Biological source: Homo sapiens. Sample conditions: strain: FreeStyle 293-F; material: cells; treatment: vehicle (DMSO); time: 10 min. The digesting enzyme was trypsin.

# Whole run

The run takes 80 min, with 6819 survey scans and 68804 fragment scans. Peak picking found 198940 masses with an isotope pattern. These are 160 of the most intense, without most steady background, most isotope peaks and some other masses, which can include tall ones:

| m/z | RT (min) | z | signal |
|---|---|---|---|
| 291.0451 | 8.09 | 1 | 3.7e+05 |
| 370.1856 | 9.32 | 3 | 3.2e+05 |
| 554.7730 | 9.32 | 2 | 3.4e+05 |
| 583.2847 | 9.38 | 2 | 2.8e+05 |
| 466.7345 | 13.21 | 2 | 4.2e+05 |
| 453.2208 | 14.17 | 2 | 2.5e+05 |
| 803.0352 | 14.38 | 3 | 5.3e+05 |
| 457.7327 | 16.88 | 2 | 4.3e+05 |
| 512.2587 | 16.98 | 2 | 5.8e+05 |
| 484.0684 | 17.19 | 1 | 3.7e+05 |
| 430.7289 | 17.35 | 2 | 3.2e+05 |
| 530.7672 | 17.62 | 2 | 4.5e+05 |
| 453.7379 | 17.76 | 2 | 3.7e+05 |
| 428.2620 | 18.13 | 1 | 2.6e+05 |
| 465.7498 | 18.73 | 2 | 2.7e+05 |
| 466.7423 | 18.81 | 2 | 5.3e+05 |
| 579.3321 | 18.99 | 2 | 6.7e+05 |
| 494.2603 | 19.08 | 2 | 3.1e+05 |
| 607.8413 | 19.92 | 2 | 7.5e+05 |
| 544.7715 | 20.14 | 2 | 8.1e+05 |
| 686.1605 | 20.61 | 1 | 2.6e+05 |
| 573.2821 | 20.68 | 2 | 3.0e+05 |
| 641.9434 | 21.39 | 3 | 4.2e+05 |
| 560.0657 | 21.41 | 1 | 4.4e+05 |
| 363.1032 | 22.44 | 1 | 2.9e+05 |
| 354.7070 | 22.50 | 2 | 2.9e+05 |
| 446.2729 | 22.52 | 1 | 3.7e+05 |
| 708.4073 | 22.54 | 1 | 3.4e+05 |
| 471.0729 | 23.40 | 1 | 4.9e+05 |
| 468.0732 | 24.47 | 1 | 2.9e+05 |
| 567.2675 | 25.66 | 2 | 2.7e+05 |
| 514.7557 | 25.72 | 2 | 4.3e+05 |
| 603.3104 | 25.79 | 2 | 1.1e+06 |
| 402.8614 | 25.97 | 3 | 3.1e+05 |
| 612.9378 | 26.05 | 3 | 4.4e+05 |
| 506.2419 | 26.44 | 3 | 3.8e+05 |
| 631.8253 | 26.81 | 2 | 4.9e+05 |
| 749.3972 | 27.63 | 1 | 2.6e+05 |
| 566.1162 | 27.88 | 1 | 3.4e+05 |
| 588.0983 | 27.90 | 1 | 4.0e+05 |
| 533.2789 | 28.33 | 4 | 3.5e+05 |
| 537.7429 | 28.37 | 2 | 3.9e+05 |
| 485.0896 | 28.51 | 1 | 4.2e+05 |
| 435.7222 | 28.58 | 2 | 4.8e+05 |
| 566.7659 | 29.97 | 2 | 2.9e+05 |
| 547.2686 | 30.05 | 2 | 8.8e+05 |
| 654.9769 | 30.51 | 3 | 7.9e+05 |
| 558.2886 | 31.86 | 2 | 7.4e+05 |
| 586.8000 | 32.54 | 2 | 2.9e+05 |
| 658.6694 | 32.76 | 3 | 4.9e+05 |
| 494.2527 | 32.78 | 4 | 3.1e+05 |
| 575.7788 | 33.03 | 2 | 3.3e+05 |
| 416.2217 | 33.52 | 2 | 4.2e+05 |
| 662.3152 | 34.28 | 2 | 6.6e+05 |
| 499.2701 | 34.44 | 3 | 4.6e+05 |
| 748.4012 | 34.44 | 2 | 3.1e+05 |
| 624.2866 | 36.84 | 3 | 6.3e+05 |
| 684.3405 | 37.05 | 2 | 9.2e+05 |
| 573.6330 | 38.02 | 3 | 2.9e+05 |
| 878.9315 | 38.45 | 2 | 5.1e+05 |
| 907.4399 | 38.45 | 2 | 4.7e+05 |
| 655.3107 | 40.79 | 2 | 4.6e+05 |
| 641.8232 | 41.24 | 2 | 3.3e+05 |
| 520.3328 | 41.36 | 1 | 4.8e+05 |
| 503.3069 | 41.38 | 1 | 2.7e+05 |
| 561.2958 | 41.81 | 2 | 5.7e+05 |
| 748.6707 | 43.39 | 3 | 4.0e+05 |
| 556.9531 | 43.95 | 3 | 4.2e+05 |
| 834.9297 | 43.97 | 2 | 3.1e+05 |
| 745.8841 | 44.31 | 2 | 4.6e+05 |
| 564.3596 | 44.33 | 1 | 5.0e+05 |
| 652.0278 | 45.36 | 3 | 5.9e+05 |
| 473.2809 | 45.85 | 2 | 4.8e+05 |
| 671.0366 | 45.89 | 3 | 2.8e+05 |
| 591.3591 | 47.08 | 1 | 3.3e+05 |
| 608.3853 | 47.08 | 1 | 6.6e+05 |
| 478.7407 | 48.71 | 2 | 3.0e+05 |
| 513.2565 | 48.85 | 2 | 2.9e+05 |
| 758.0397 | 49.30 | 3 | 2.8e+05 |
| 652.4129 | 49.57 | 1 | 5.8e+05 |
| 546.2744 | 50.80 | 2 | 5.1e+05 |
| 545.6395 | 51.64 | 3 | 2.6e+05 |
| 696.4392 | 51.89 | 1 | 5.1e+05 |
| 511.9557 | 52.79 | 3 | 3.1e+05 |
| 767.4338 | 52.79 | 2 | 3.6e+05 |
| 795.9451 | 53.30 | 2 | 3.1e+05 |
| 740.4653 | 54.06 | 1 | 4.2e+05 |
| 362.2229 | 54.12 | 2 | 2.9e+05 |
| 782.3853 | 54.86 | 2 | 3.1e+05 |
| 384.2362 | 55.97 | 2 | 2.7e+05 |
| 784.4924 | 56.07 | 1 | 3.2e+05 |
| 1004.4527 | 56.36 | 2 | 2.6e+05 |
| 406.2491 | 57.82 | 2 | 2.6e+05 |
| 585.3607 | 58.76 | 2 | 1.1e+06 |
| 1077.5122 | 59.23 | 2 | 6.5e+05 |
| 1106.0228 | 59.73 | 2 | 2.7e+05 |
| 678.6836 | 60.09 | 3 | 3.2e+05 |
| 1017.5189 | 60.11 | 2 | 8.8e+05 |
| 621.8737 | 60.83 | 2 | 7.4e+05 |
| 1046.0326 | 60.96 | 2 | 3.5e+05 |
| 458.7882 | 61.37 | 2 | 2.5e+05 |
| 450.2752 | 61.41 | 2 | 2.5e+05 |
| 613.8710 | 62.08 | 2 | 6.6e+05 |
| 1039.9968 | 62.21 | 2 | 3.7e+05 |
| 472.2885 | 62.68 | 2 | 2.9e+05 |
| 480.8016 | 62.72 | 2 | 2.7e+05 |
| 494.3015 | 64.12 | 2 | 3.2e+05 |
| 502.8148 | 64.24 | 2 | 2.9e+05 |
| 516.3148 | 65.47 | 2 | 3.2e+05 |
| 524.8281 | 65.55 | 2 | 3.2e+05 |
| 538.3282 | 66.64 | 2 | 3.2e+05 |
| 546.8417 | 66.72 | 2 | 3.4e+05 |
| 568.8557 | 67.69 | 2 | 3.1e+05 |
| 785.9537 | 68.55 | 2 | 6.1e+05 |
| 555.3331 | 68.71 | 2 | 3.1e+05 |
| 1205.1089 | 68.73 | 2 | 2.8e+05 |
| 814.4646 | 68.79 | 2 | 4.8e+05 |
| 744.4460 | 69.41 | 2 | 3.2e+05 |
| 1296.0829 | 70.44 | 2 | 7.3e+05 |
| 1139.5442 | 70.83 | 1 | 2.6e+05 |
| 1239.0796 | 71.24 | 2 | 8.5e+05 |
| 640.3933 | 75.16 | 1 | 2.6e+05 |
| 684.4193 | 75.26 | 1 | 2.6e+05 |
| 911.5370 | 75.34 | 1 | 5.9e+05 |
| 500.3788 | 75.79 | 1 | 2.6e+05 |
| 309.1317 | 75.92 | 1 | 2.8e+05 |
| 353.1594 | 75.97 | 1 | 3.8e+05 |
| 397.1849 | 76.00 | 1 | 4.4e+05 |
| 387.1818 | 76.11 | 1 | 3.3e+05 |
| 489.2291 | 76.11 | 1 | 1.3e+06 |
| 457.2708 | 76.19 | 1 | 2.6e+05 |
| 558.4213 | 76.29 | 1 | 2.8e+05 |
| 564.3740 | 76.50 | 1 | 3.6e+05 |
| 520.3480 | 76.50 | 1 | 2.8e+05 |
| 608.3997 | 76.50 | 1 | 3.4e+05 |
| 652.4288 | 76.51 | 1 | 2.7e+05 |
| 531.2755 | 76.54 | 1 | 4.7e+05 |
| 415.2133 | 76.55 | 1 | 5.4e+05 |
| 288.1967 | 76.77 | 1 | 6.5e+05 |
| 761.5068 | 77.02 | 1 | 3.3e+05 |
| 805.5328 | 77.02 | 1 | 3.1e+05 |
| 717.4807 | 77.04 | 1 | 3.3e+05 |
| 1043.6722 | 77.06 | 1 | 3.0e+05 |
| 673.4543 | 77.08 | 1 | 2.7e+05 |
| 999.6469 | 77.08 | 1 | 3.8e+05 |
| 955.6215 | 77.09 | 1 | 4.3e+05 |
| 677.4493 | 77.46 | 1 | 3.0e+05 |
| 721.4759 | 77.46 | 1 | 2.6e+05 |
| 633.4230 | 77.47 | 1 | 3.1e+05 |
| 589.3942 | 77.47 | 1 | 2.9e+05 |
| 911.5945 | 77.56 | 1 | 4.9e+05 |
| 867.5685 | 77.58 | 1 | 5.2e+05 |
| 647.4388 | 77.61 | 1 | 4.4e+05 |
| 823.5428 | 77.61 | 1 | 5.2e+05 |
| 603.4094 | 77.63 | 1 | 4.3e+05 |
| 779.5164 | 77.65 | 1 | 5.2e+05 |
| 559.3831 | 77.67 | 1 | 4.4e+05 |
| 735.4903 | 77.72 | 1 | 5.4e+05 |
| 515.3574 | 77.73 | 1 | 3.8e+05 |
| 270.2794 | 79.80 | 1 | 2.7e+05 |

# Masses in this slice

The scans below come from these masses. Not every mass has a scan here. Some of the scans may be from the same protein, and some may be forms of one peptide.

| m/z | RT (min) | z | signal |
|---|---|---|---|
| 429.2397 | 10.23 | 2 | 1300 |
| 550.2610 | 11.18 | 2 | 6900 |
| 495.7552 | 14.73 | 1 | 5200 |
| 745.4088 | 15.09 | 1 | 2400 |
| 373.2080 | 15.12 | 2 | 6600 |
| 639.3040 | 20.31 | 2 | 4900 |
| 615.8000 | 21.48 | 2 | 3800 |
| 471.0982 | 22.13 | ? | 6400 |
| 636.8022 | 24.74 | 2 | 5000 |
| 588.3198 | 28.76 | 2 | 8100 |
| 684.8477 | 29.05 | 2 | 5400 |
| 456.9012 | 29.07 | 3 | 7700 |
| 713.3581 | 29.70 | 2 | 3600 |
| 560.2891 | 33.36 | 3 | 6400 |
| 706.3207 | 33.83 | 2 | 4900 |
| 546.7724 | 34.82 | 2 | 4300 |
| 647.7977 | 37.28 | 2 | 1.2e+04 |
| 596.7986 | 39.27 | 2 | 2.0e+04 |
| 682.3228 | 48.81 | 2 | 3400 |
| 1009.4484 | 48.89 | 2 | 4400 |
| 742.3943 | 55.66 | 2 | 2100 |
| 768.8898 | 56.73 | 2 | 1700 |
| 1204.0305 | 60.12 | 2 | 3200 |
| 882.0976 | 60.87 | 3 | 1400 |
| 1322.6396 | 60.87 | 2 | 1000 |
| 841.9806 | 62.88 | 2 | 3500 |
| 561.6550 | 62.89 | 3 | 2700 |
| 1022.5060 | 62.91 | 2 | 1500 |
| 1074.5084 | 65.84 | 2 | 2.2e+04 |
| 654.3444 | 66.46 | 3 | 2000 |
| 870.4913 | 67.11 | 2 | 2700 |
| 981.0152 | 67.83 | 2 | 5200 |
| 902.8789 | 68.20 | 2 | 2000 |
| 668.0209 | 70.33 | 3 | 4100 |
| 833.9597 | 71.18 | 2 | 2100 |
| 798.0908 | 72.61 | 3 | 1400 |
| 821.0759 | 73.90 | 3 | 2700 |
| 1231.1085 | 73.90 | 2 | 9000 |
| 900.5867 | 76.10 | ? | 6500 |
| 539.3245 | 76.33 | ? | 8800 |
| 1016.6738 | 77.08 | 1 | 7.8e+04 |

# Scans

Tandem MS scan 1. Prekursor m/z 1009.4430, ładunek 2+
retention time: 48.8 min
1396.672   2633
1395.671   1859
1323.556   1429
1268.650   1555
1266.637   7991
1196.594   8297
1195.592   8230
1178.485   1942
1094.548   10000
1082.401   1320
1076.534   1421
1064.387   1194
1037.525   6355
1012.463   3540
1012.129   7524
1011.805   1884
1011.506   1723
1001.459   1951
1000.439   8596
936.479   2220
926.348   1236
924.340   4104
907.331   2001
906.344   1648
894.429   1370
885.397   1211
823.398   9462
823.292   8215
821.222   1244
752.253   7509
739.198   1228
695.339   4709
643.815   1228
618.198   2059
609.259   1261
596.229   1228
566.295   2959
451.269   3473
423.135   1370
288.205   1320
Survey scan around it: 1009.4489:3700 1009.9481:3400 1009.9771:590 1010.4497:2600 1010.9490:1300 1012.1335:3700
Annotation:
| m/z | ion |
|---|---|
| 288.205 | y(2) |
| 451.269 | y(3) |
| 566.295 | y(4) |
| 695.339 | y(5) |
| 823.398 | y(6) |
| 936.479 | y(7) |
| 1037.525 | y(8) |
| 1094.548 | y(9) |
| 1195.592 | y(10) |
| 1266.637 | y(11) |
| 1395.671 | y(12) |
| 752.253 | b(6) |
| 823.292 | b(7) |
| 924.340 | b(8) |
| 1082.401 | b(10) |
| 1323.556 | b(12) |
| 1076.534 | y(9)-18 |
| 885.397 | y(15)-17^2 |
| 906.344 | b(8)-18 |
| 1064.387 | b(10)-18 |
| 1000.439 | p-18^2 |
| 423.135 | int C(cam)FD |
| 1196.594 | y(10)+i |
| 1396.672 | y(12)+i |
Rank 1: AC(cam)FDEEATGTIQEDYLR (almost certain)

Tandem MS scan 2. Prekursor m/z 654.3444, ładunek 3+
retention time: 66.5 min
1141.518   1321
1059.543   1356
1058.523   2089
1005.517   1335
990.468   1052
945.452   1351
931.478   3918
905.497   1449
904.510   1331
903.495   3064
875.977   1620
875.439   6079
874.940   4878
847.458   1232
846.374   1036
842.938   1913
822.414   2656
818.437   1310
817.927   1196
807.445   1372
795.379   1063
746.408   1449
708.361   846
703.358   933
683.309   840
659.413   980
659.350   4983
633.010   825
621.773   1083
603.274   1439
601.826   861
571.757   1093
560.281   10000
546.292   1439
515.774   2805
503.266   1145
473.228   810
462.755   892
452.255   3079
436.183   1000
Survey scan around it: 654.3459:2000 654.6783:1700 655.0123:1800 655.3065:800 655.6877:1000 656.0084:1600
Annotation:
| m/z | ion |
|---|---|
| 659.413 | y(6) |
| 903.495 | y(8) |
| 452.255 | y(8)^2 |
| 874.940 | y(14)^2 |
| 931.478 | y(15)^2 |
| 945.452 | b(7) |
| 473.228 | b(7)^2 |
| 1058.523 | b(8) |
| 708.361 | b(11)^2 |
| 842.938 | y(14)-64^2 |
| 633.010 | p-64^3 |
| 875.439 | y(14)^2+i |
Rank 1: VLDFEH(cam)FLPM(ox)LQTVAK (less likely); VLD(cam)FEHFLPM(ox)LQTVAK (less likely); VLDFE(cam)HFLPM(ox)LQTVAK (less likely)
The site of the modification is ambiguous.

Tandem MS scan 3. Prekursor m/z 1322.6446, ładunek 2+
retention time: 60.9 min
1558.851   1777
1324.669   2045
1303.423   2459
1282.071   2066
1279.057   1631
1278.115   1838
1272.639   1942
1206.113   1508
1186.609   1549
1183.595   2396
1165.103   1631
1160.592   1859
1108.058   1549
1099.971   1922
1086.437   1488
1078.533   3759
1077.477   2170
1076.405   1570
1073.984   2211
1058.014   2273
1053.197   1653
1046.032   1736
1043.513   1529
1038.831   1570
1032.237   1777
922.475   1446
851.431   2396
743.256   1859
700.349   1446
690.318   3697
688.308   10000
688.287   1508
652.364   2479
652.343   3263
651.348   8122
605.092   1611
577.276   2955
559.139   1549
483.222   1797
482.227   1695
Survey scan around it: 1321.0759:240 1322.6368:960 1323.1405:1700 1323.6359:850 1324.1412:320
Annotation:
| m/z | ion |
|---|---|
| 651.348 | y(5) |
| 851.431 | y(7) |
| 922.475 | y(8) |
| 1558.851 | y(16) |
| 1078.533 | y(22)^2 |
| 688.308 | b(7) |
| 1086.437 | b(11) |
Rank 1: C(cam)GTLGAQPDGEPAALAAAAAAEPPFYK (about even)

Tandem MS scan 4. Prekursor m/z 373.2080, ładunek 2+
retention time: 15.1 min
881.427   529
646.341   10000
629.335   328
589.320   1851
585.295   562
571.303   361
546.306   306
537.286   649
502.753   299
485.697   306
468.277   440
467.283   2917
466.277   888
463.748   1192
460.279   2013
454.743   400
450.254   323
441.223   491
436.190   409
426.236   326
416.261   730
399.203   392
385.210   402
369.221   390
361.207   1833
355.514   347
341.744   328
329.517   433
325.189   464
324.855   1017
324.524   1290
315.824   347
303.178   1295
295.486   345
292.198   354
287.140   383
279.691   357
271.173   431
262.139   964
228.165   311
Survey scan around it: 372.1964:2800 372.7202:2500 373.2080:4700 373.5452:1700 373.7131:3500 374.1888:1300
Annotation:
| m/z | ion |
|---|---|
| 262.139 | y(2) |
| 361.207 | y(3) |
| 460.279 | y(4) |
| 589.320 | y(5) |
| 646.341 | y(6) |
| 385.210 | b(4) |
| 571.303 | y(5)-18 |
Rank 1: VGEVVDK (almost certain)

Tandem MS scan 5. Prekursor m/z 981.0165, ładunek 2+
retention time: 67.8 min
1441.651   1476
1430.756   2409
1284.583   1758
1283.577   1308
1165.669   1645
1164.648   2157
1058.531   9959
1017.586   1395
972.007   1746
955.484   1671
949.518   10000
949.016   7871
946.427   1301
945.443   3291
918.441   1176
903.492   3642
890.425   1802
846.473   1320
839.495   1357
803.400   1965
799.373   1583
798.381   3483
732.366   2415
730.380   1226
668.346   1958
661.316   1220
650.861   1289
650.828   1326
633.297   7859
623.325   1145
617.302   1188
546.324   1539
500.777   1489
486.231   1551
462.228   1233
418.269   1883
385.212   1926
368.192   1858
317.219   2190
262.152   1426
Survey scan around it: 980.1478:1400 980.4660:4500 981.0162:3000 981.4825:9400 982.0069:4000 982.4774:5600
Annotation:
| m/z | ion |
|---|---|
| 317.219 | y(3) |
| 418.269 | y(4) |
| 546.324 | y(5) |
| 903.492 | y(8) |
| 650.861 | y(11)^2 |
| 385.212 | b(3) |
| 661.316 | b(5) |
| 798.381 | b(6) |
| 945.443 | b(7) |
| 1058.531 | b(8) |
| 839.495 | y(8)-64 |
| 1284.583 | b(10)-18 |
| 949.016 | p-64^2 |
| 972.007 | p-18^2 |
| 949.518 | p-64^2+i |
Rank 1: (cam)-VLDFEHFLPM(ox)LQTVAK (more likely than not)

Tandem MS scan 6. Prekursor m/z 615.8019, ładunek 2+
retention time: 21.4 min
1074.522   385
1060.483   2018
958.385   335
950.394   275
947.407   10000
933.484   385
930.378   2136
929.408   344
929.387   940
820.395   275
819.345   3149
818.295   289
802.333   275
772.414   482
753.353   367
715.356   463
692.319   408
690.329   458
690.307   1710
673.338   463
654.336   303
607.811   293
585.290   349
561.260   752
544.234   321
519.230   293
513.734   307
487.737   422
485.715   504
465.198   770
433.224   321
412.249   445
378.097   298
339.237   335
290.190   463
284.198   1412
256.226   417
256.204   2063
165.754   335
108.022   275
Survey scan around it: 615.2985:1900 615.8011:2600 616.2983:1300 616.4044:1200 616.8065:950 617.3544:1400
Annotation:
| m/z | ion |
|---|---|
| 561.260 | y(4) |
| 690.307 | y(5) |
| 819.345 | y(6) |
| 947.407 | y(7) |
| 1060.483 | y(8) |
| 284.198 | b(2) |
| 412.249 | b(3) |
| 544.234 | y(4)-17 |
| 802.333 | y(6)-17 |
| 929.387 | y(7)-18 |
| 930.378 | y(7)-17 |
| 465.198 | y(7)-18^2 |
| 256.204 | a(2) |
Rank 1: (cam)-LLQEEEQER (more likely than not)

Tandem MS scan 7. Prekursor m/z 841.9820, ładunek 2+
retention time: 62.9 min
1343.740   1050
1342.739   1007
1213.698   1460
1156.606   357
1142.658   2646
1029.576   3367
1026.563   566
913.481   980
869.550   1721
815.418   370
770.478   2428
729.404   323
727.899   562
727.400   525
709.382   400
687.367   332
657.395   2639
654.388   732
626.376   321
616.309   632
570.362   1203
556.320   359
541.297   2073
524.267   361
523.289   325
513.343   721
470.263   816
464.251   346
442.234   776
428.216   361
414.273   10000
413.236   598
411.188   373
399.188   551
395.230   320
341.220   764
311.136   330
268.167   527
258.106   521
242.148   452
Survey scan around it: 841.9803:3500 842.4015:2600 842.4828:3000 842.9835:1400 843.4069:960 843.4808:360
Annotation:
| m/z | ion |
|---|---|
| 414.273 | y(4) |
| 513.343 | y(5) |
| 570.362 | y(6) |
| 657.395 | y(7) |
| 770.478 | y(8) |
| 869.550 | y(9) |
| 1029.576 | y(10) |
| 1142.658 | y(11) |
| 1213.698 | y(12) |
| 1342.739 | y(13) |
| 341.220 | b(3) |
| 470.263 | b(4) |
| 541.297 | b(5) |
| 654.388 | b(6) |
| 913.481 | b(8) |
| 1026.563 | b(9) |
| 727.400 | y(14)-17^2 |
| 523.289 | b(5)-18 |
| 524.267 | b(5)-17 |
| 242.148 | int LQ |
| 268.167 | int PGL |
| 442.234 | int LQEA |
| 727.899 | y(14)-17^2+i |
| 1343.740 | y(13)+i |
Rank 1: VLQEALC(cam)VISGVPGLK (almost certain)

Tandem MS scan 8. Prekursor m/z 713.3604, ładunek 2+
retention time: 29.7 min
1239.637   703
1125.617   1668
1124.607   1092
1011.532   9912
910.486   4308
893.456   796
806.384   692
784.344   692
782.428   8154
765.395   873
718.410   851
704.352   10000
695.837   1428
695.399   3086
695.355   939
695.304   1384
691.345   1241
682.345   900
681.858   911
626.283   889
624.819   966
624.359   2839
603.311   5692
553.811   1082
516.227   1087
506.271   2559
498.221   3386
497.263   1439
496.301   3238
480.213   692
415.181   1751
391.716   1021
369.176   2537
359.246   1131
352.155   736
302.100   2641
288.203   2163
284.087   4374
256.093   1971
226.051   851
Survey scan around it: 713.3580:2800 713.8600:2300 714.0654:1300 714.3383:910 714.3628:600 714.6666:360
Annotation:
| m/z | ion |
|---|---|
| 288.203 | y(2) |
| 359.246 | y(3) |
| 496.301 | y(4) |
| 624.359 | y(5) |
| 695.399 | y(6) |
| 782.428 | y(7) |
| 391.716 | y(7)^2 |
| 910.486 | y(8) |
| 1011.532 | y(9) |
| 506.271 | y(9)^2 |
| 1124.607 | y(10) |
| 1239.637 | y(11) |
| 302.100 | b(2) |
| 415.181 | b(3) |
| 516.227 | b(4) |
| 765.395 | y(7)-17 |
| 893.456 | y(8)-17 |
| 497.263 | y(9)-18^2 |
| 553.811 | y(10)-18^2 |
| 284.087 | b(2)-18 |
| 498.221 | b(4)-18 |
| 626.283 | b(5)-18 |
| 784.344 | b(7)-18 |
| 704.352 | p-18^2 |
Rank 1: (cam)-EDITQSAQHALR (more likely than not); E(cam)DITQSAQHALR (less likely)
The site of the modification is ambiguous.

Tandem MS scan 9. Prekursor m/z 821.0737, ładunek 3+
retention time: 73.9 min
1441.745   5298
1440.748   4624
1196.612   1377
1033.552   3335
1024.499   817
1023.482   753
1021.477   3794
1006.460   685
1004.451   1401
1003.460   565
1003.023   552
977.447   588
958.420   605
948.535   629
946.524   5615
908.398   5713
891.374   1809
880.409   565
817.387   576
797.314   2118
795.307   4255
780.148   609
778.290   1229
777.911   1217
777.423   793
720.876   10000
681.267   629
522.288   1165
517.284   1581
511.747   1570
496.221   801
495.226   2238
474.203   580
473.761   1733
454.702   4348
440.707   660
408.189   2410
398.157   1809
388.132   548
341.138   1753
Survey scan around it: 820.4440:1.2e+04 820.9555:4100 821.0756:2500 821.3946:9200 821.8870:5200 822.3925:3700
Annotation:
| m/z | ion |
|---|---|
| 522.288 | y(4) |
| 946.524 | y(8) |
| 473.761 | y(8)^2 |
| 1033.552 | y(9) |
| 517.284 | y(9)^2 |
| 1196.612 | y(10) |
| 1440.748 | y(12) |
| 720.876 | y(12)^2 |
| 777.423 | y(13)^2 |
| 681.267 | b(6) |
| 795.307 | b(7) |
| 908.398 | b(8) |
| 1021.477 | b(9) |
| 388.132 | b(4)-18 |
| 778.290 | b(7)-17 |
| 891.374 | b(8)-17 |
| 1003.460 | b(9)-18 |
| 1004.451 | b(9)-17 |
| 408.189 | int PFY |
| 495.226 | int PFYS |
| 1441.745 | y(12)+i |
Rank 1: C(cam)SSAFQNLLPFYSPVVEDFIK (highly likely)

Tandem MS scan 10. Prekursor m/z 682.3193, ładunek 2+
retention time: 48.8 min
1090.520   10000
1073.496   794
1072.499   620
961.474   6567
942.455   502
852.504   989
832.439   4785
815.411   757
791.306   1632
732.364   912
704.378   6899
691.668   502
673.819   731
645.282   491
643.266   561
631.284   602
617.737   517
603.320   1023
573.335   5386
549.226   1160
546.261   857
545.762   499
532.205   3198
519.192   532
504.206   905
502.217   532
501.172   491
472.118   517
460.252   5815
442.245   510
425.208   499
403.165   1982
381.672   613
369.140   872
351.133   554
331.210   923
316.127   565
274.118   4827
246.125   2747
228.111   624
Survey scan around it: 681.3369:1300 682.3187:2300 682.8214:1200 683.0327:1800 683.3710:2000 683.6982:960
Annotation:
| m/z | ion |
|---|---|
| 331.210 | y(3) |
| 460.252 | y(4) |
| 573.335 | y(5) |
| 704.378 | y(6) |
| 832.439 | y(7) |
| 961.474 | y(8) |
| 1090.520 | y(9) |
| 545.762 | y(9)^2 |
| 274.118 | b(2) |
| 403.165 | b(3) |
| 532.205 | b(4) |
| 791.306 | b(6) |
| 442.245 | y(4)-18 |
| 815.411 | y(7)-17 |
| 1072.499 | y(9)-18 |
| 1073.496 | y(9)-17 |
| 246.125 | a(2) |
| 504.206 | a(4) |
Rank 1: SWEEQMIEVGR (almost certain)

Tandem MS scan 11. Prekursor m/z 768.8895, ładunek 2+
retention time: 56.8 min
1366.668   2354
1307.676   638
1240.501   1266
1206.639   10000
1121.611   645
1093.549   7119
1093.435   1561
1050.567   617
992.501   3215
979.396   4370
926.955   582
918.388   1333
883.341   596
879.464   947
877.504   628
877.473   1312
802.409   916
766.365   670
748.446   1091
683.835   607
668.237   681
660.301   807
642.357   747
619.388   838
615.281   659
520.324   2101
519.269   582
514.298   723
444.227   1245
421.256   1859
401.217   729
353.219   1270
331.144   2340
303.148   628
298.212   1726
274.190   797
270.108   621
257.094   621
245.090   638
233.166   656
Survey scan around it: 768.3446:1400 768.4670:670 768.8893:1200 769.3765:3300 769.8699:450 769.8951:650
Annotation:
| m/z | ion |
|---|---|
| 274.190 | y(2) |
| 421.256 | y(3) |
| 520.324 | y(4) |
| 619.388 | y(5) |
| 748.446 | y(6) |
| 877.473 | y(7) |
| 992.501 | y(8) |
| 1093.549 | y(9) |
| 1206.639 | y(10) |
| 1366.668 | y(11) |
| 683.835 | y(11)^2 |
| 331.144 | b(2) |
| 444.227 | b(3) |
| 660.301 | b(5) |
| 918.388 | b(7) |
| 303.148 | a(2) |
Rank 1: (cam)-LC(cam)LTDEEVVFVR (highly likely)

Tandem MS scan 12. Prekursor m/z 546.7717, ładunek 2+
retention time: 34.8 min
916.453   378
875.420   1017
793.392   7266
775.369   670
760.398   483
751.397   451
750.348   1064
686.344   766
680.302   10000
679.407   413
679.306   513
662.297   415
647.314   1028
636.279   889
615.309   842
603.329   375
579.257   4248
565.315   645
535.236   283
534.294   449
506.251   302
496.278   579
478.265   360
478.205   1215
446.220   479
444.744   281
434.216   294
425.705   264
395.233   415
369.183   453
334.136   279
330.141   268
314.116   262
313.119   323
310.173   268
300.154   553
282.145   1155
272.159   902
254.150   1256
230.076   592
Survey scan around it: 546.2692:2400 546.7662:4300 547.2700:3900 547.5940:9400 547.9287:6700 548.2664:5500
Annotation:
| m/z | ion |
|---|---|
| 478.205 | y(4) |
| 579.257 | y(5) |
| 680.302 | y(6) |
| 793.392 | y(7) |
| 300.154 | b(2) |
| 330.141 | y(3)-17 |
| 662.297 | y(6)-18 |
| 775.369 | y(7)-18 |
| 282.145 | b(2)-18 |
| 395.233 | b(3)-18 |
| 496.278 | b(4)-18 |
| 272.159 | a(2) |
Rank 1: (cam)-ELLTTMGDR (about even); E(cam)LLTTMGDR (less likely)
The site of the modification is ambiguous.

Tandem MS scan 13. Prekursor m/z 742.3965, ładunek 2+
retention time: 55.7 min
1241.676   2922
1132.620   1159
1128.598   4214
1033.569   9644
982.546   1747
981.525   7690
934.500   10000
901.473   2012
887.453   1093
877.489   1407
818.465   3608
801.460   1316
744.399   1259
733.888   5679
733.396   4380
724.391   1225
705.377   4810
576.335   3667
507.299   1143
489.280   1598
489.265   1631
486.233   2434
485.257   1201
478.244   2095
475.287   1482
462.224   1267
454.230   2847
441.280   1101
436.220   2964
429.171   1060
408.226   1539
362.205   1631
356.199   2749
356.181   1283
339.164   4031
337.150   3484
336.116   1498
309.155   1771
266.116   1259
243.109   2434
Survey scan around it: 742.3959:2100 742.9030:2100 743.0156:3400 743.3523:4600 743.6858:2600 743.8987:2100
Annotation:
| m/z | ion |
|---|---|
| 362.205 | y(3) |
| 475.287 | y(4) |
| 576.335 | y(5) |
| 705.377 | y(6) |
| 818.465 | y(7) |
| 981.525 | y(8) |
| 1128.598 | y(9) |
| 1241.676 | y(10) |
| 243.109 | b(2) |
| 356.199 | b(3) |
| 339.164 | b(3)-17 |
| 485.257 | b(4)-18 |
| 486.233 | b(4)-17 |
| 733.396 | p-18^2 |
| 733.888 | p-17^2 |
Rank 1: QNLFYLETLNTK (almost certain)

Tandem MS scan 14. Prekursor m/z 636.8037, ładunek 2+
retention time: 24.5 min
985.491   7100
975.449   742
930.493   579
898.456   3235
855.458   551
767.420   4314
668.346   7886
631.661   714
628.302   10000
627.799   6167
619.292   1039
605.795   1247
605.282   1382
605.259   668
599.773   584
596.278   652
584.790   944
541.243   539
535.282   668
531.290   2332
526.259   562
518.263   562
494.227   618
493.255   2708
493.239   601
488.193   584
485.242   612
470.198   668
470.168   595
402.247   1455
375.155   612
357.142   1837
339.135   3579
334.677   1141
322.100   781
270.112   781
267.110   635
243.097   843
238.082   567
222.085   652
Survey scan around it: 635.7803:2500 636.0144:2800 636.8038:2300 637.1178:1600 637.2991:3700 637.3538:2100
Annotation:
| m/z | ion |
|---|---|
| 402.247 | y(3) |
| 531.290 | y(4) |
| 668.346 | y(5) |
| 334.677 | y(5)^2 |
| 767.420 | y(6) |
| 898.456 | y(7) |
| 985.491 | y(8) |
| 493.255 | y(8)^2 |
| 375.155 | b(3) |
| 605.259 | b(5) |
| 270.112 | b(2)-18 |
| 357.142 | b(3)-18 |
| 541.243 | b(9)-17^2 |
| 627.799 | p-18^2 |
| 628.302 | p-17^2 |
| 267.110 | int HE |
Rank 1: (cam)-ETSMVHELNR (about even); E(cam)TSMVHELNR (less likely)
The site of the modification is ambiguous.

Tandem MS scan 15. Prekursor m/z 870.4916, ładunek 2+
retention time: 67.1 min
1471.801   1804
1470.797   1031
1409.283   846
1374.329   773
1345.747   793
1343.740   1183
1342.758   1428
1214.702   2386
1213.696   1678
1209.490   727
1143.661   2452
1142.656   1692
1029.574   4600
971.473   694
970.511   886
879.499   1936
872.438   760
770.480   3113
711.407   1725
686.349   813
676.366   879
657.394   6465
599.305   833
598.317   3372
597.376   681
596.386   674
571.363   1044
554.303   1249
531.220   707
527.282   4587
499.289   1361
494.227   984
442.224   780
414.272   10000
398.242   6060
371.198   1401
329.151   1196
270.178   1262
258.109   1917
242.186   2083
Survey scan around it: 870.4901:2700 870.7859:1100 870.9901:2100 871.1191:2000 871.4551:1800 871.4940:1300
Relative to scan 7, this peptide measures about 57.02 Da heavier. Shared peaks include scan 7's y(4), y(7), y(8), y(10), y(11), y(12) and y(13). Shifted by that mass: scan 7's b(3) to 398.242, b(4) to 527.282, b(5) to 598.317, b(6) to 711.407, b(8) to 970.511.
Annotation:
| m/z | ion |
|---|---|
| 414.272 | y(4) |
| 657.394 | y(7) |
| 770.480 | y(8) |
| 1029.574 | y(10) |
| 1142.656 | y(11) |
| 1213.696 | y(12) |
| 1342.758 | y(13) |
| 1470.797 | y(14) |
| 270.178 | b(2) |
| 398.242 | b(3) |
| 527.282 | b(4) |
| 598.317 | b(5) |
| 711.407 | b(6) |
| 970.511 | b(8) |
| 242.186 | a(2) |
| 499.289 | a(4) |
| 258.109 | int QE |
| 1214.702 | y(12)+i |
| 1471.801 | y(14)+i |
Rank 1: (cam)-VLQEALC(cam)VISGVPGLK (more likely than not)

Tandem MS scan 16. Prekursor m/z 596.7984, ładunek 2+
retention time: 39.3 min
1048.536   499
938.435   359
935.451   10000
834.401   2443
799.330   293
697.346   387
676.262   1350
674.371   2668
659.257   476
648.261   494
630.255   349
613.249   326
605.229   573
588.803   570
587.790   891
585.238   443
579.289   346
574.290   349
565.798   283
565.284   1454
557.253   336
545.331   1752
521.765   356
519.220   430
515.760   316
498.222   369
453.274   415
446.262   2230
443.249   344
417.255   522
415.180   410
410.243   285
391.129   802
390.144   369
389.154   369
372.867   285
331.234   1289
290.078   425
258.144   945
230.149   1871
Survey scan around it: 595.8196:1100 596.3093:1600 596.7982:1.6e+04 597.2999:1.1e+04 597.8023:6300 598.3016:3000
Annotation:
| m/z | ion |
|---|---|
| 446.262 | y(4) |
| 545.331 | y(5) |
| 674.371 | y(6) |
| 935.451 | y(8) |
| 258.144 | b(2) |
| 519.220 | b(4) |
| 648.261 | b(5) |
| 630.255 | b(5)-18 |
| 230.149 | a(2) |
| 587.790 | p-18^2 |
| 391.129 | int NM(ox)E |
Rank 1: (cam)-VTNM(ox)EVALDK (less likely)

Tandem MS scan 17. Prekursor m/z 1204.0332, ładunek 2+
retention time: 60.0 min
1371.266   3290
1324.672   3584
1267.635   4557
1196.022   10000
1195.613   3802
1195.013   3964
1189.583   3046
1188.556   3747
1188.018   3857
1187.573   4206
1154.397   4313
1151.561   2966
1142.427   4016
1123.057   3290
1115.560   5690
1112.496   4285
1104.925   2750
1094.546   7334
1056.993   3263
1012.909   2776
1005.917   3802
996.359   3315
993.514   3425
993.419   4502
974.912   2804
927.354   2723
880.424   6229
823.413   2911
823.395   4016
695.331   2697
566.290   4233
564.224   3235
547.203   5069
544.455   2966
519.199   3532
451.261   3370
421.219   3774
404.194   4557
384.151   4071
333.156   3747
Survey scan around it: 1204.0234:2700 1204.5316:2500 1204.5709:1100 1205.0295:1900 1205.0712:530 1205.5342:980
Annotation:
| m/z | ion |
|---|---|
| 451.261 | y(3) |
| 566.290 | y(4) |
| 695.331 | y(5) |
| 823.395 | y(6) |
| 1094.546 | y(9) |
| 1195.613 | y(10) |
| 333.156 | b(3) |
| 404.194 | b(4) |
| 564.224 | b(5) |
| 993.419 | y(16)-18^2 |
| 547.203 | b(5)-17 |
| 1195.013 | p-18^2 |
Rank 1: NAFAC(cam)FD(cam)EEATGTIQEDYLR (less likely); NAFAC(cam)FDE(cam)EATGTIQEDYLR (less likely); NAFAC(cam)FDEE(cam)ATGTIQEDYLR (less likely)
The site of the modification is ambiguous.

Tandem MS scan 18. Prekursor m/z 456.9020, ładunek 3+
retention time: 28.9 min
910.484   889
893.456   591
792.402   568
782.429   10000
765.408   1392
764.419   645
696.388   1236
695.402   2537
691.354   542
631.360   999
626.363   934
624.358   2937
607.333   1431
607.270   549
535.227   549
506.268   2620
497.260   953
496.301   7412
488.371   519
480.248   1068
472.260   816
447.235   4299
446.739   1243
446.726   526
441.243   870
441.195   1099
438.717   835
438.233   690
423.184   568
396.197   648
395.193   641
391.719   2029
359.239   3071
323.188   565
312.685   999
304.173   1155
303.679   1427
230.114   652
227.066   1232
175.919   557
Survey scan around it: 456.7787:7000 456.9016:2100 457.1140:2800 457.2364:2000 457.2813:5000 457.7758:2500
Annotation:
| m/z | ion |
|---|---|
| 359.239 | y(3) |
| 496.301 | y(4) |
| 624.358 | y(5) |
| 312.685 | y(5)^2 |
| 695.402 | y(6) |
| 782.429 | y(7) |
| 391.719 | y(7)^2 |
| 910.484 | y(8) |
| 506.268 | y(9)^2 |
| 607.333 | y(5)-17 |
| 304.173 | y(5)-17^2 |
| 764.419 | y(7)-18 |
| 765.408 | y(7)-17 |
| 893.456 | y(8)-17 |
| 446.739 | y(8)-18^2 |
| 447.235 | y(8)-17^2 |
| 497.260 | y(9)-18^2 |
| 227.066 | b(2)-18 |
| 441.195 | b(4)-18 |
| 230.114 | int TQ |
Rank 1: EDITQSAQHALR (almost certain)

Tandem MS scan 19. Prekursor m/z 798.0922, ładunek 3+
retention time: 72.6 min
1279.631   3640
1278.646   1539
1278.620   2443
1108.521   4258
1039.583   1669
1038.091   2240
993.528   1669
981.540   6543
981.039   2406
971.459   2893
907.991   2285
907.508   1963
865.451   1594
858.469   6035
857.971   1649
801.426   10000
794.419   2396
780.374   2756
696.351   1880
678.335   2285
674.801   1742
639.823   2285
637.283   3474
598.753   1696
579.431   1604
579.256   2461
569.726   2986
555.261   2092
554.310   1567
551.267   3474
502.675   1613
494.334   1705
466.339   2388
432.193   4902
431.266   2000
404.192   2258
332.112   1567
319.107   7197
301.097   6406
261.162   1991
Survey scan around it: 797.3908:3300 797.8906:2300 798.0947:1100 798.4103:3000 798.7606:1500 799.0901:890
Annotation:
| m/z | ion |
|---|---|
| 971.459 | y(8) |
| 1108.521 | y(9) |
| 1278.620 | y(11) |
| 639.823 | y(11)^2 |
| 696.351 | y(12)^2 |
| 801.426 | y(14)^2 |
| 857.971 | y(15)^2 |
| 907.508 | y(16)^2 |
| 981.039 | y(17)^2 |
| 319.107 | b(3) |
| 432.193 | b(4) |
| 579.256 | b(5) |
| 678.335 | b(6) |
| 301.097 | b(3)-18 |
| 551.267 | a(5) |
| 261.162 | int LF |
| 431.266 | int ALFV |
| 494.334 | int PLLGL |
| 1279.631 | y(11)+i |
Rank 1: C(cam)SALFVLPLLGLHEAASFYQR (highly likely)

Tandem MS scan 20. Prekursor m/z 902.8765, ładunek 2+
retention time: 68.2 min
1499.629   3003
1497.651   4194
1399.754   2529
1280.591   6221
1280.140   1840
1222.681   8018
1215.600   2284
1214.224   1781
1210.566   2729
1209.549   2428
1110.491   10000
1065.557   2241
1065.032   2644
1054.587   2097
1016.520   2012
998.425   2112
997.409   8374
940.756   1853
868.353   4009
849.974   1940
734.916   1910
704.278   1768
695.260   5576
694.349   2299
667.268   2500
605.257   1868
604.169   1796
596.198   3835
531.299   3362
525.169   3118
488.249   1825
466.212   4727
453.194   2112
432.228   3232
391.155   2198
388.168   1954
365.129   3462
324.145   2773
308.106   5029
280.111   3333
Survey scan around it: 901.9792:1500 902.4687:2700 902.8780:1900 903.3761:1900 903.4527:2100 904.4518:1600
Annotation:
| m/z | ion |
|---|---|
| 466.212 | y(3) |
| 868.353 | y(6) |
| 997.409 | y(7) |
| 1110.491 | y(8) |
| 1209.549 | y(9) |
| 1280.591 | y(10) |
| 1497.651 | y(12) |
| 308.106 | b(2) |
| 365.129 | b(3) |
| 525.169 | b(4) |
| 596.198 | b(5) |
| 695.260 | b(6) |
| 280.111 | a(2) |
| 667.268 | a(6) |
| 324.145 | int WH |
| 388.168 | int GC(cam)AV |
Rank 1: C(cam)FGC(cam)AVIEDTWHYF (almost certain)

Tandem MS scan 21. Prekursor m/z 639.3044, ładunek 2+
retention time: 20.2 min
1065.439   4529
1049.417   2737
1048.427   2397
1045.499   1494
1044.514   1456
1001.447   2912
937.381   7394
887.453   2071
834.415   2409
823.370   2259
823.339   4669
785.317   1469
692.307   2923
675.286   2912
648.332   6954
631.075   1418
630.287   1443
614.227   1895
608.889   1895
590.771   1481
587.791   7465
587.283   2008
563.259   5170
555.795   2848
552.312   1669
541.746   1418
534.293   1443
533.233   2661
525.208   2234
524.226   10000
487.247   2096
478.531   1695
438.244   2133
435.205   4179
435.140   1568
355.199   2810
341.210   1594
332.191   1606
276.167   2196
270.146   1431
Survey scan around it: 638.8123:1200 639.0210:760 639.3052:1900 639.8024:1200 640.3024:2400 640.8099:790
Annotation:
| m/z | ion |
|---|---|
| 435.205 | y(3) |
| 563.259 | y(4) |
| 692.307 | y(5) |
| 823.339 | y(6) |
| 937.381 | y(7) |
| 1065.439 | y(8) |
| 533.233 | y(8)^2 |
| 675.286 | y(5)-17 |
| 1048.427 | y(8)-17 |
| 524.226 | y(8)-18^2 |
| 630.287 | p-18^2 |
Rank 1: VLQNMEQC(cam)QK (almost certain)

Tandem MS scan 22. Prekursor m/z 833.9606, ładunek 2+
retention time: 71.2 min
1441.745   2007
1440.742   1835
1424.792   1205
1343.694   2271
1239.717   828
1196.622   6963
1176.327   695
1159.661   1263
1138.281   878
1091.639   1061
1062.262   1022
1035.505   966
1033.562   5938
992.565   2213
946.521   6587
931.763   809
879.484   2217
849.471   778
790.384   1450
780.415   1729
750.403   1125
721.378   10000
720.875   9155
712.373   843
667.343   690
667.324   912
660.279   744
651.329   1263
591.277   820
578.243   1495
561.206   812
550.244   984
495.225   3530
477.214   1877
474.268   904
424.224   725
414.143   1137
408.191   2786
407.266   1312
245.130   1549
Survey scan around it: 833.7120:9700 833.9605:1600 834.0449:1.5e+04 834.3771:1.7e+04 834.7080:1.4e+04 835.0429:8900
Relative to scan 9, the neutral mass is about 794.29 Da lighter. The peaks in common include scan 9's y(8), y(9), y(10), y(12) and y(12)^2.
Annotation:
| m/z | ion |
|---|---|
| 407.266 | y(3) |
| 651.329 | y(5) |
| 750.403 | y(6) |
| 849.471 | y(7) |
| 946.521 | y(8) |
| 1033.562 | y(9) |
| 1196.622 | y(10) |
| 1343.694 | y(11) |
| 1440.742 | y(12) |
| 720.875 | y(12)^2 |
| 245.130 | int PF |
| 408.191 | int PFY |
| 495.225 | int PFYS |
| 721.378 | y(12)^2+i |
| 1441.745 | y(12)+i |
Rank 1: LLPFYSPVVEDFIK (almost certain)

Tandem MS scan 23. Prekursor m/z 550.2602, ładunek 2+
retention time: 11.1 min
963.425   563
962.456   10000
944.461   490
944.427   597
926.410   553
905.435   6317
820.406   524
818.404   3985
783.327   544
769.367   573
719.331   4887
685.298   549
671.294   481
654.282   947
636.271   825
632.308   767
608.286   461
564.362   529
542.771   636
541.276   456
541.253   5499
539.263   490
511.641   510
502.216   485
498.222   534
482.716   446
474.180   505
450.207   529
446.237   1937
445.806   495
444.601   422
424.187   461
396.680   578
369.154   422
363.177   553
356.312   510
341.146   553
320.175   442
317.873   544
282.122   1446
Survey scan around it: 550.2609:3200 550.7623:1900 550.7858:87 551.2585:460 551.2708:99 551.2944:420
Annotation:
| m/z | ion |
|---|---|
| 446.237 | y(4) |
| 632.308 | y(6) |
| 719.331 | y(7) |
| 818.404 | y(8) |
| 905.435 | y(9) |
| 962.456 | y(10) |
| 282.122 | b(3) |
| 539.263 | b(6) |
| 654.282 | b(7) |
| 783.327 | b(8) |
| 944.427 | y(10)-18 |
| 363.177 | b(4)-18 |
| 450.207 | b(5)-18 |
| 636.271 | b(7)-18 |
| 541.253 | p-18^2 |
Rank 1: HGSVSADEAAR (almost certain)

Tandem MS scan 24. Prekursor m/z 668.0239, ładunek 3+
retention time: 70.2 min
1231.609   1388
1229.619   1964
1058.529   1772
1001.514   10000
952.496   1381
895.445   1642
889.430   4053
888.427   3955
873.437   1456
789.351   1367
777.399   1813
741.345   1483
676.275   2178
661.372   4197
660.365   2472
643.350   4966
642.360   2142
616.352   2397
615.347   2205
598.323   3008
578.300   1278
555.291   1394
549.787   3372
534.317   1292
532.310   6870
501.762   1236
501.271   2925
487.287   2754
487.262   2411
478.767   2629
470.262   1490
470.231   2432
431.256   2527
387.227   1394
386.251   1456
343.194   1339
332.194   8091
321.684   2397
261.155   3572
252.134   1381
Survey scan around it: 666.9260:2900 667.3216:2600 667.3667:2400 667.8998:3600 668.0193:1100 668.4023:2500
Annotation:
| m/z | ion |
|---|---|
| 261.155 | y(2) |
| 332.194 | y(3) |
| 431.256 | y(4) |
| 532.310 | y(5) |
| 660.365 | y(6) |
| 387.227 | y(7)^2 |
| 501.271 | y(9)^2 |
| 895.445 | y(15)^2 |
| 741.345 | b(6) |
| 888.427 | b(7) |
| 1001.514 | b(8) |
| 549.787 | b(9)^2 |
| 1229.619 | b(10) |
| 642.360 | y(6)-18 |
| 643.350 | y(6)-17 |
| 321.684 | y(6)-18^2 |
| 777.399 | b(13)-18^2 |
| 889.430 | b(7)+i |
Rank 1: VLDFEHFLPMLQTVAKN (almost certain)

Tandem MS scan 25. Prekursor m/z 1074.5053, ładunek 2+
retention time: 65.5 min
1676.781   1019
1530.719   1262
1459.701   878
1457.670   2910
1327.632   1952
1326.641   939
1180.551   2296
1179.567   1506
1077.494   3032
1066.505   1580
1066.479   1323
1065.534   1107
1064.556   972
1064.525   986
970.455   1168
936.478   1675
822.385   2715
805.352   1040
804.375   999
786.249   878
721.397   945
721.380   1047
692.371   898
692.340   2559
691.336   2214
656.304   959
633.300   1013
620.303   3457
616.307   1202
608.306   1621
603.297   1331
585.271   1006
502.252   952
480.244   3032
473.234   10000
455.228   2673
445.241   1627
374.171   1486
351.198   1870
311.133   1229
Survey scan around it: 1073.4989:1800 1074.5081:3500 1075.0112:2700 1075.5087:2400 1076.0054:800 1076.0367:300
Annotation:
| m/z | ion |
|---|---|
| 480.244 | y(3) |
| 608.306 | y(4) |
| 721.380 | y(5) |
| 936.478 | y(7) |
| 1064.525 | y(8) |
| 1179.567 | y(9) |
| 1326.641 | y(10) |
| 1457.670 | y(11) |
| 374.171 | b(4) |
| 473.234 | b(5) |
| 620.303 | b(6) |
| 691.336 | b(7) |
| 822.385 | b(8) |
| 455.228 | b(5)-18 |
| 804.375 | b(8)-18 |
| 805.352 | b(8)-17 |
| 1066.479 | b(10)-18 |
| 445.241 | a(5) |
| 1065.534 | y(8)+i |
Rank 1: ATSNVFAMFDQSQIQE(cam)FK (more likely than not); ATSNVFAMFDQSQIQEFK(cam) (less likely)
The site of the modification is ambiguous.

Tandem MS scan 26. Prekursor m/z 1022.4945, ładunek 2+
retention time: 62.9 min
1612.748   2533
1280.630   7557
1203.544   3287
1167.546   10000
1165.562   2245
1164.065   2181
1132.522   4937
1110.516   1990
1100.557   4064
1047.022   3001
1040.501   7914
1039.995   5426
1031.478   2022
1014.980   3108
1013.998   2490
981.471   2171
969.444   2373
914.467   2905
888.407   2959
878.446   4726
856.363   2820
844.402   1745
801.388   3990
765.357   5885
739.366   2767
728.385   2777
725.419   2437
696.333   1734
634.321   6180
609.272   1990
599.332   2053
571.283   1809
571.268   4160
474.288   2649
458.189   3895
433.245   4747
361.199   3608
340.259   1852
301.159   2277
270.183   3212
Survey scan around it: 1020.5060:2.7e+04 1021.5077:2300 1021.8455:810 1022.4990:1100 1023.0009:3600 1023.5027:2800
Annotation:
| m/z | ion |
|---|---|
| 696.333 | y(5) |
| 856.363 | y(6) |
| 969.444 | y(7) |
| 1132.522 | y(8) |
| 1203.544 | y(9) |
| 340.259 | b(3) |
| 728.385 | b(7) |
| 1013.998 | p-17^2 |
Rank 1: ILLDDTGLAYIC(cam)QTYER (highly likely)

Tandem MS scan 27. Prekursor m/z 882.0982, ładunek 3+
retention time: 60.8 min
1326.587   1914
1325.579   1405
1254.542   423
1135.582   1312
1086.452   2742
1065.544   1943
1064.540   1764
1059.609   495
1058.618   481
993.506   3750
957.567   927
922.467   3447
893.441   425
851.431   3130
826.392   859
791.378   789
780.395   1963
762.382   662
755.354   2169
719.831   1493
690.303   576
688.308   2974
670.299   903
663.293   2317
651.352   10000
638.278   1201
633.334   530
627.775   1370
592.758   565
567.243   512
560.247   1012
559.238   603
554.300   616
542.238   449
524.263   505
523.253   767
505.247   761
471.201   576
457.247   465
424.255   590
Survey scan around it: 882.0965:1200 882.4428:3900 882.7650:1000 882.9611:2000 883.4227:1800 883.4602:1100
Annotation:
| m/z | ion |
|---|---|
| 457.247 | y(3) |
| 554.300 | y(4) |
| 651.352 | y(5) |
| 780.395 | y(6) |
| 851.431 | y(7) |
| 922.467 | y(8) |
| 993.506 | y(9) |
| 1064.540 | y(10) |
| 1135.582 | y(11) |
| 560.247 | b(6) |
| 688.308 | b(7) |
| 1086.452 | b(11) |
| 1254.542 | b(13) |
| 1325.579 | b(14) |
| 762.382 | y(6)-18 |
| 524.263 | y(10)-17^2 |
| 471.201 | b(5)-18 |
| 542.238 | b(6)-18 |
| 670.299 | b(7)-18 |
| 424.255 | int PAALA |
| 505.247 | int PPFY |
| 567.243 | int PDGEPA |
| 1065.544 | y(10)+i |
| 1326.587 | b(14)+i |
Rank 1: C(cam)GTLGAQPDGEPAALAAAAAAEPPFYK (almost certain)

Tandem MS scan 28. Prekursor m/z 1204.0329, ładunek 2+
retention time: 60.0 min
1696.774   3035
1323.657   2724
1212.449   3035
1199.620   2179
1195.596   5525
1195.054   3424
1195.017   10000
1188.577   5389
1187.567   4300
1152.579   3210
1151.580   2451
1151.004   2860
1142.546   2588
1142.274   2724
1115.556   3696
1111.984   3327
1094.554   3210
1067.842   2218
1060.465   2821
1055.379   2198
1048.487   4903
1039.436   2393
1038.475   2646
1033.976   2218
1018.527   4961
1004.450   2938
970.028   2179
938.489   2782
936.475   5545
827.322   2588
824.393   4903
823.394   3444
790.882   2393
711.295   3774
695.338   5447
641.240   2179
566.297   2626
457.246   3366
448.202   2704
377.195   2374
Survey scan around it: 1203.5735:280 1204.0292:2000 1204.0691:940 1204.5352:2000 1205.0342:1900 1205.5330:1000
Annotation:
| m/z | ion |
|---|---|
| 566.297 | y(4) |
| 695.338 | y(5) |
| 823.394 | y(6) |
| 936.475 | y(7) |
| 1094.554 | y(9) |
| 1195.596 | y(10) |
| 1696.774 | y(14) |
| 711.295 | b(6) |
| 1212.449 | b(10) |
| 1195.017 | p-18^2 |
Rank 1: NAFAC(cam)FD(cam)EEATGTIQEDYLR (less likely); NAFAC(cam)FDEE(cam)ATGTIQEDYLR (less likely); NAFAC(cam)FDE(cam)EATGTIQEDYLR (less likely)
The site of the modification is ambiguous.

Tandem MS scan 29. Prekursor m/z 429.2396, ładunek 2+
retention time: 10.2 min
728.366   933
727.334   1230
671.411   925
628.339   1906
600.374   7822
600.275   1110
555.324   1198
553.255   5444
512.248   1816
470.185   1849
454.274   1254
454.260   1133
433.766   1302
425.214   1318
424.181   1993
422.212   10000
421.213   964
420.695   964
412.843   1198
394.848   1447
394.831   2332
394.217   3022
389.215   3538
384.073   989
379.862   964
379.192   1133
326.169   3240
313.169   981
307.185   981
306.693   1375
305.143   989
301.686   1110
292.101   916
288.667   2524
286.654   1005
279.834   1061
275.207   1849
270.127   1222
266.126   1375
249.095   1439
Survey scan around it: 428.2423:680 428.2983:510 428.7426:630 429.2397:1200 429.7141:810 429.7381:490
Annotation:
| m/z | ion |
|---|---|
| 275.207 | y(2) |
| 600.374 | y(5) |
| 671.411 | y(6) |
Rank 1: (cam)-EAPIDKK (less likely)

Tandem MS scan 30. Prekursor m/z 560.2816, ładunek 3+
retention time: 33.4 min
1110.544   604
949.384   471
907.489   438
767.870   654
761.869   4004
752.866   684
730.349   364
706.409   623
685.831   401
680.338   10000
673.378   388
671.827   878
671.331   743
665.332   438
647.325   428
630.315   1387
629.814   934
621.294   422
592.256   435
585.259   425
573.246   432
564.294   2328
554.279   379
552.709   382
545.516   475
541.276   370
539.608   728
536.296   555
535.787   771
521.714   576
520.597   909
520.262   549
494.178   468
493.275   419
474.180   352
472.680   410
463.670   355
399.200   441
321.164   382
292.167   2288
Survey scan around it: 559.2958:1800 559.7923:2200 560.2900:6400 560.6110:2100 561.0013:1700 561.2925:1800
Annotation: -
Rank 1: no reliable match

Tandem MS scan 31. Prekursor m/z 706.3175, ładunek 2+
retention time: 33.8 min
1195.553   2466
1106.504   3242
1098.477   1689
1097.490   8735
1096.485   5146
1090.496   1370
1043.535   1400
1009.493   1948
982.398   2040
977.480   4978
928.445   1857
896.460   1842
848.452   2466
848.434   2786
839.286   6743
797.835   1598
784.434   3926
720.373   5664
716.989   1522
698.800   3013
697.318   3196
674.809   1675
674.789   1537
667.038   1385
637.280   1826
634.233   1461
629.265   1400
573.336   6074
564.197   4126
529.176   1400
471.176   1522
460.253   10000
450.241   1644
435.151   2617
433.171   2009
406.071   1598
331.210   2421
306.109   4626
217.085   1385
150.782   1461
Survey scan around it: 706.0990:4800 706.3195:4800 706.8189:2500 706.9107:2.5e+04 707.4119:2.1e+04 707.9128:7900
Compared with scan 10, this peptide measures about 48.00 Da heavier. The peaks in common include that scan's y(3), y(4) and y(5). Shifted by that mass: that scan's b(6) to 839.286.
Annotation:
| m/z | ion |
|---|---|
| 331.210 | y(3) |
| 460.253 | y(4) |
| 573.336 | y(5) |
| 720.373 | y(6) |
| 848.434 | y(7) |
| 977.480 | y(8) |
| 1106.504 | y(9) |
| 306.109 | b(2) |
| 435.151 | b(3) |
| 564.197 | b(4) |
| 839.286 | b(6) |
| 784.434 | y(7)-64 |
| 697.318 | p-18^2 |
Rank 1: SW(diox)EEQM(ox)IEVGR (highly likely)

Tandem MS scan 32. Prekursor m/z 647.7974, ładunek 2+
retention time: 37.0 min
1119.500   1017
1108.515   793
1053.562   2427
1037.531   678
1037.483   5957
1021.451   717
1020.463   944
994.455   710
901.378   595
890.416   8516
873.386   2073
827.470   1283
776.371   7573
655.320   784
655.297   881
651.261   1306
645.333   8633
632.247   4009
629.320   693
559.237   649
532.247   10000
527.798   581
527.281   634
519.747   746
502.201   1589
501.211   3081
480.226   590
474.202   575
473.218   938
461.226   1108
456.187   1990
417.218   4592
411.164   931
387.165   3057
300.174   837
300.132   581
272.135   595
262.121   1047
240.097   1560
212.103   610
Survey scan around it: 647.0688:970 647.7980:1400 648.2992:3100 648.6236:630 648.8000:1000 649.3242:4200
Annotation:
| m/z | ion |
|---|---|
| 417.218 | y(3) |
| 532.247 | y(4) |
| 645.333 | y(5) |
| 776.371 | y(6) |
| 890.416 | y(7) |
| 1037.483 | y(8) |
| 1108.515 | y(9) |
| 272.135 | y(2)-17 |
| 873.386 | y(7)-17 |
| 1020.463 | y(8)-17 |
| 240.097 | b(2)-18 |
| 387.165 | b(3)-18 |
| 501.211 | b(4)-18 |
| 632.247 | b(5)-18 |
| 474.202 | int NMID |
Rank 1: E(cam)AFNMIDQNR (about even); (cam)-EAFNMIDQNR (about even)
The site of the modification is ambiguous.

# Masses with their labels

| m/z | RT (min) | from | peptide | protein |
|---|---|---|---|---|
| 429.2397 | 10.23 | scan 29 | (cam)-EAPIDKK (only a guess) | MYL12A (or a close relative), if the peptide is right |
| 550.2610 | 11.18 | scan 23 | HGSVSADEAAR | CLN6 |
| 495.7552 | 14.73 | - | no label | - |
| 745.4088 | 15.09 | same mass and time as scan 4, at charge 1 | VGEVVDK | SAAL1 |
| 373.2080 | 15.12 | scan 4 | VGEVVDK | SAAL1 |
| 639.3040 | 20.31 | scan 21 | VLQNMEQC(cam)QK | SAAL1 |
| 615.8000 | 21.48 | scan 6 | (cam)-LLQEEEQER (uncertain) | IRS4, if the peptide is right |
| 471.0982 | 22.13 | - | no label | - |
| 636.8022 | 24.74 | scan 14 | (cam)-ETSMVHELNR (uncertain) | SEC61A1, if the peptide is right |
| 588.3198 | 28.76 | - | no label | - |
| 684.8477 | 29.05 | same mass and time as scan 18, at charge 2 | EDITQSAQHALR | ILF3 |
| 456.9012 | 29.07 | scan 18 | EDITQSAQHALR | ILF3 |
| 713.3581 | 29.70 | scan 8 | (cam)-EDITQSAQHALR (site uncertain) | ILF3 |
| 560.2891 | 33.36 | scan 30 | no label | - |
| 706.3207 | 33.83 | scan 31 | SW(diox)EEQM(ox)IEVGR | TFAM |
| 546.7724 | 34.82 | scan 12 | (cam)-ELLTTMGDR (uncertain) | MYL12A (or a close relative), if the peptide is right |
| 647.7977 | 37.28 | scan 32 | E(cam)AFNMIDQNR (site uncertain) | MYL12A (or a close relative) |
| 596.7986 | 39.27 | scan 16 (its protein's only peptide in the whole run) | (cam)-VTNM(ox)EVALDK (only a guess) | CCDC158, if the peptide is right (rests on one peptide) |
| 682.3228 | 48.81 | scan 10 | SWEEQMIEVGR | TFAM |
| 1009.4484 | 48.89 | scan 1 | AC(cam)FDEEATGTIQEDYLR | MYL12A (or a close relative) |
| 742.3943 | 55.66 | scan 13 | QNLFYLETLNTK | XPO6 |
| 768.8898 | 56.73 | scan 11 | (cam)-LC(cam)LTDEEVVFVR | IRS4 |
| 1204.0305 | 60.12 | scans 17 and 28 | NAFAC(cam)FD(cam)EEATGTIQEDYLR (only a guess) | MYL12A (or a close relative), if the peptide is right |
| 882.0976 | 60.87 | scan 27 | C(cam)GTLGAQPDGEPAALAAAAAAEPPFYK | IRS4 |
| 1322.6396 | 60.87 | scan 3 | C(cam)GTLGAQPDGEPAALAAAAAAEPPFYK (uncertain) | IRS4, if the peptide is right |
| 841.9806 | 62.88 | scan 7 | VLQEALC(cam)VISGVPGLK | GCN1 |
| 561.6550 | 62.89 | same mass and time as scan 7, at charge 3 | VLQEALC(cam)VISGVPGLK | GCN1 |
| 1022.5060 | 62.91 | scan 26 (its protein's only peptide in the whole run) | ILLDDTGLAYIC(cam)QTYER | CNOT9 (rests on one peptide) |
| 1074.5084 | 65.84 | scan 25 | ATSNVFAMFDQSQIQE(cam)FK (uncertain) | MYL12A (or a close relative), if the peptide is right |
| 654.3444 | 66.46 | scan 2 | VLDFEH(cam)FLPM(ox)LQTVAK (only a guess) | MYL6, if the peptide is right |
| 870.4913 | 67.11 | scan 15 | (cam)-VLQEALC(cam)VISGVPGLK (uncertain) | GCN1, if the peptide is right |
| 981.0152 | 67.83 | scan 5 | (cam)-VLDFEHFLPM(ox)LQTVAK (uncertain) | MYL6, if the peptide is right |
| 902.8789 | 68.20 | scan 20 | C(cam)FGC(cam)AVIEDTWHYF | MSMO1 |
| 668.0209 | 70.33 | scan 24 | VLDFEHFLPMLQTVAKN | MYL6 |
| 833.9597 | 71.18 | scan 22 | LLPFYSPVVEDFIK | SAAL1 |
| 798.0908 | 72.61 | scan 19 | C(cam)SALFVLPLLGLHEAASFYQR | TMEM33 |
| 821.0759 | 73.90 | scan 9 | C(cam)SSAFQNLLPFYSPVVEDFIK | SAAL1 |
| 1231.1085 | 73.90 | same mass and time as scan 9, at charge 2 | C(cam)SSAFQNLLPFYSPVVEDFIK | SAAL1 |
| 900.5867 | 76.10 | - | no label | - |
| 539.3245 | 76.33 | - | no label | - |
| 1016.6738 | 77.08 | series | likely an ethoxylated polymer, in a series 44.026 Da apart in neutral mass | - |

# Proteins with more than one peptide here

- Scans 1 and 32: 2 peptides of Myosin regulatory light chain 12A (MYL12A, P19105). These scans cover residues 35-44 and 107-123 of its 171 residues. Each could also come from a close relative. Scans 12, 17, 25, 28 and 29 may belong here too.
- Scans 4, 9, 21 and 22: 4 peptides of Protein SAAL1 (SAAL1, Q96ER3). These scans cover residues 203-209, 359-368 and 430-450 of its 474 residues.
- Scans 11 and 27: 2 peptides of Insulin receptor substrate 4 (IRS4, O14654). These scans cover residues 206-232 and 256-267 of its 1257 residues. Scans 3 and 6 may belong here too.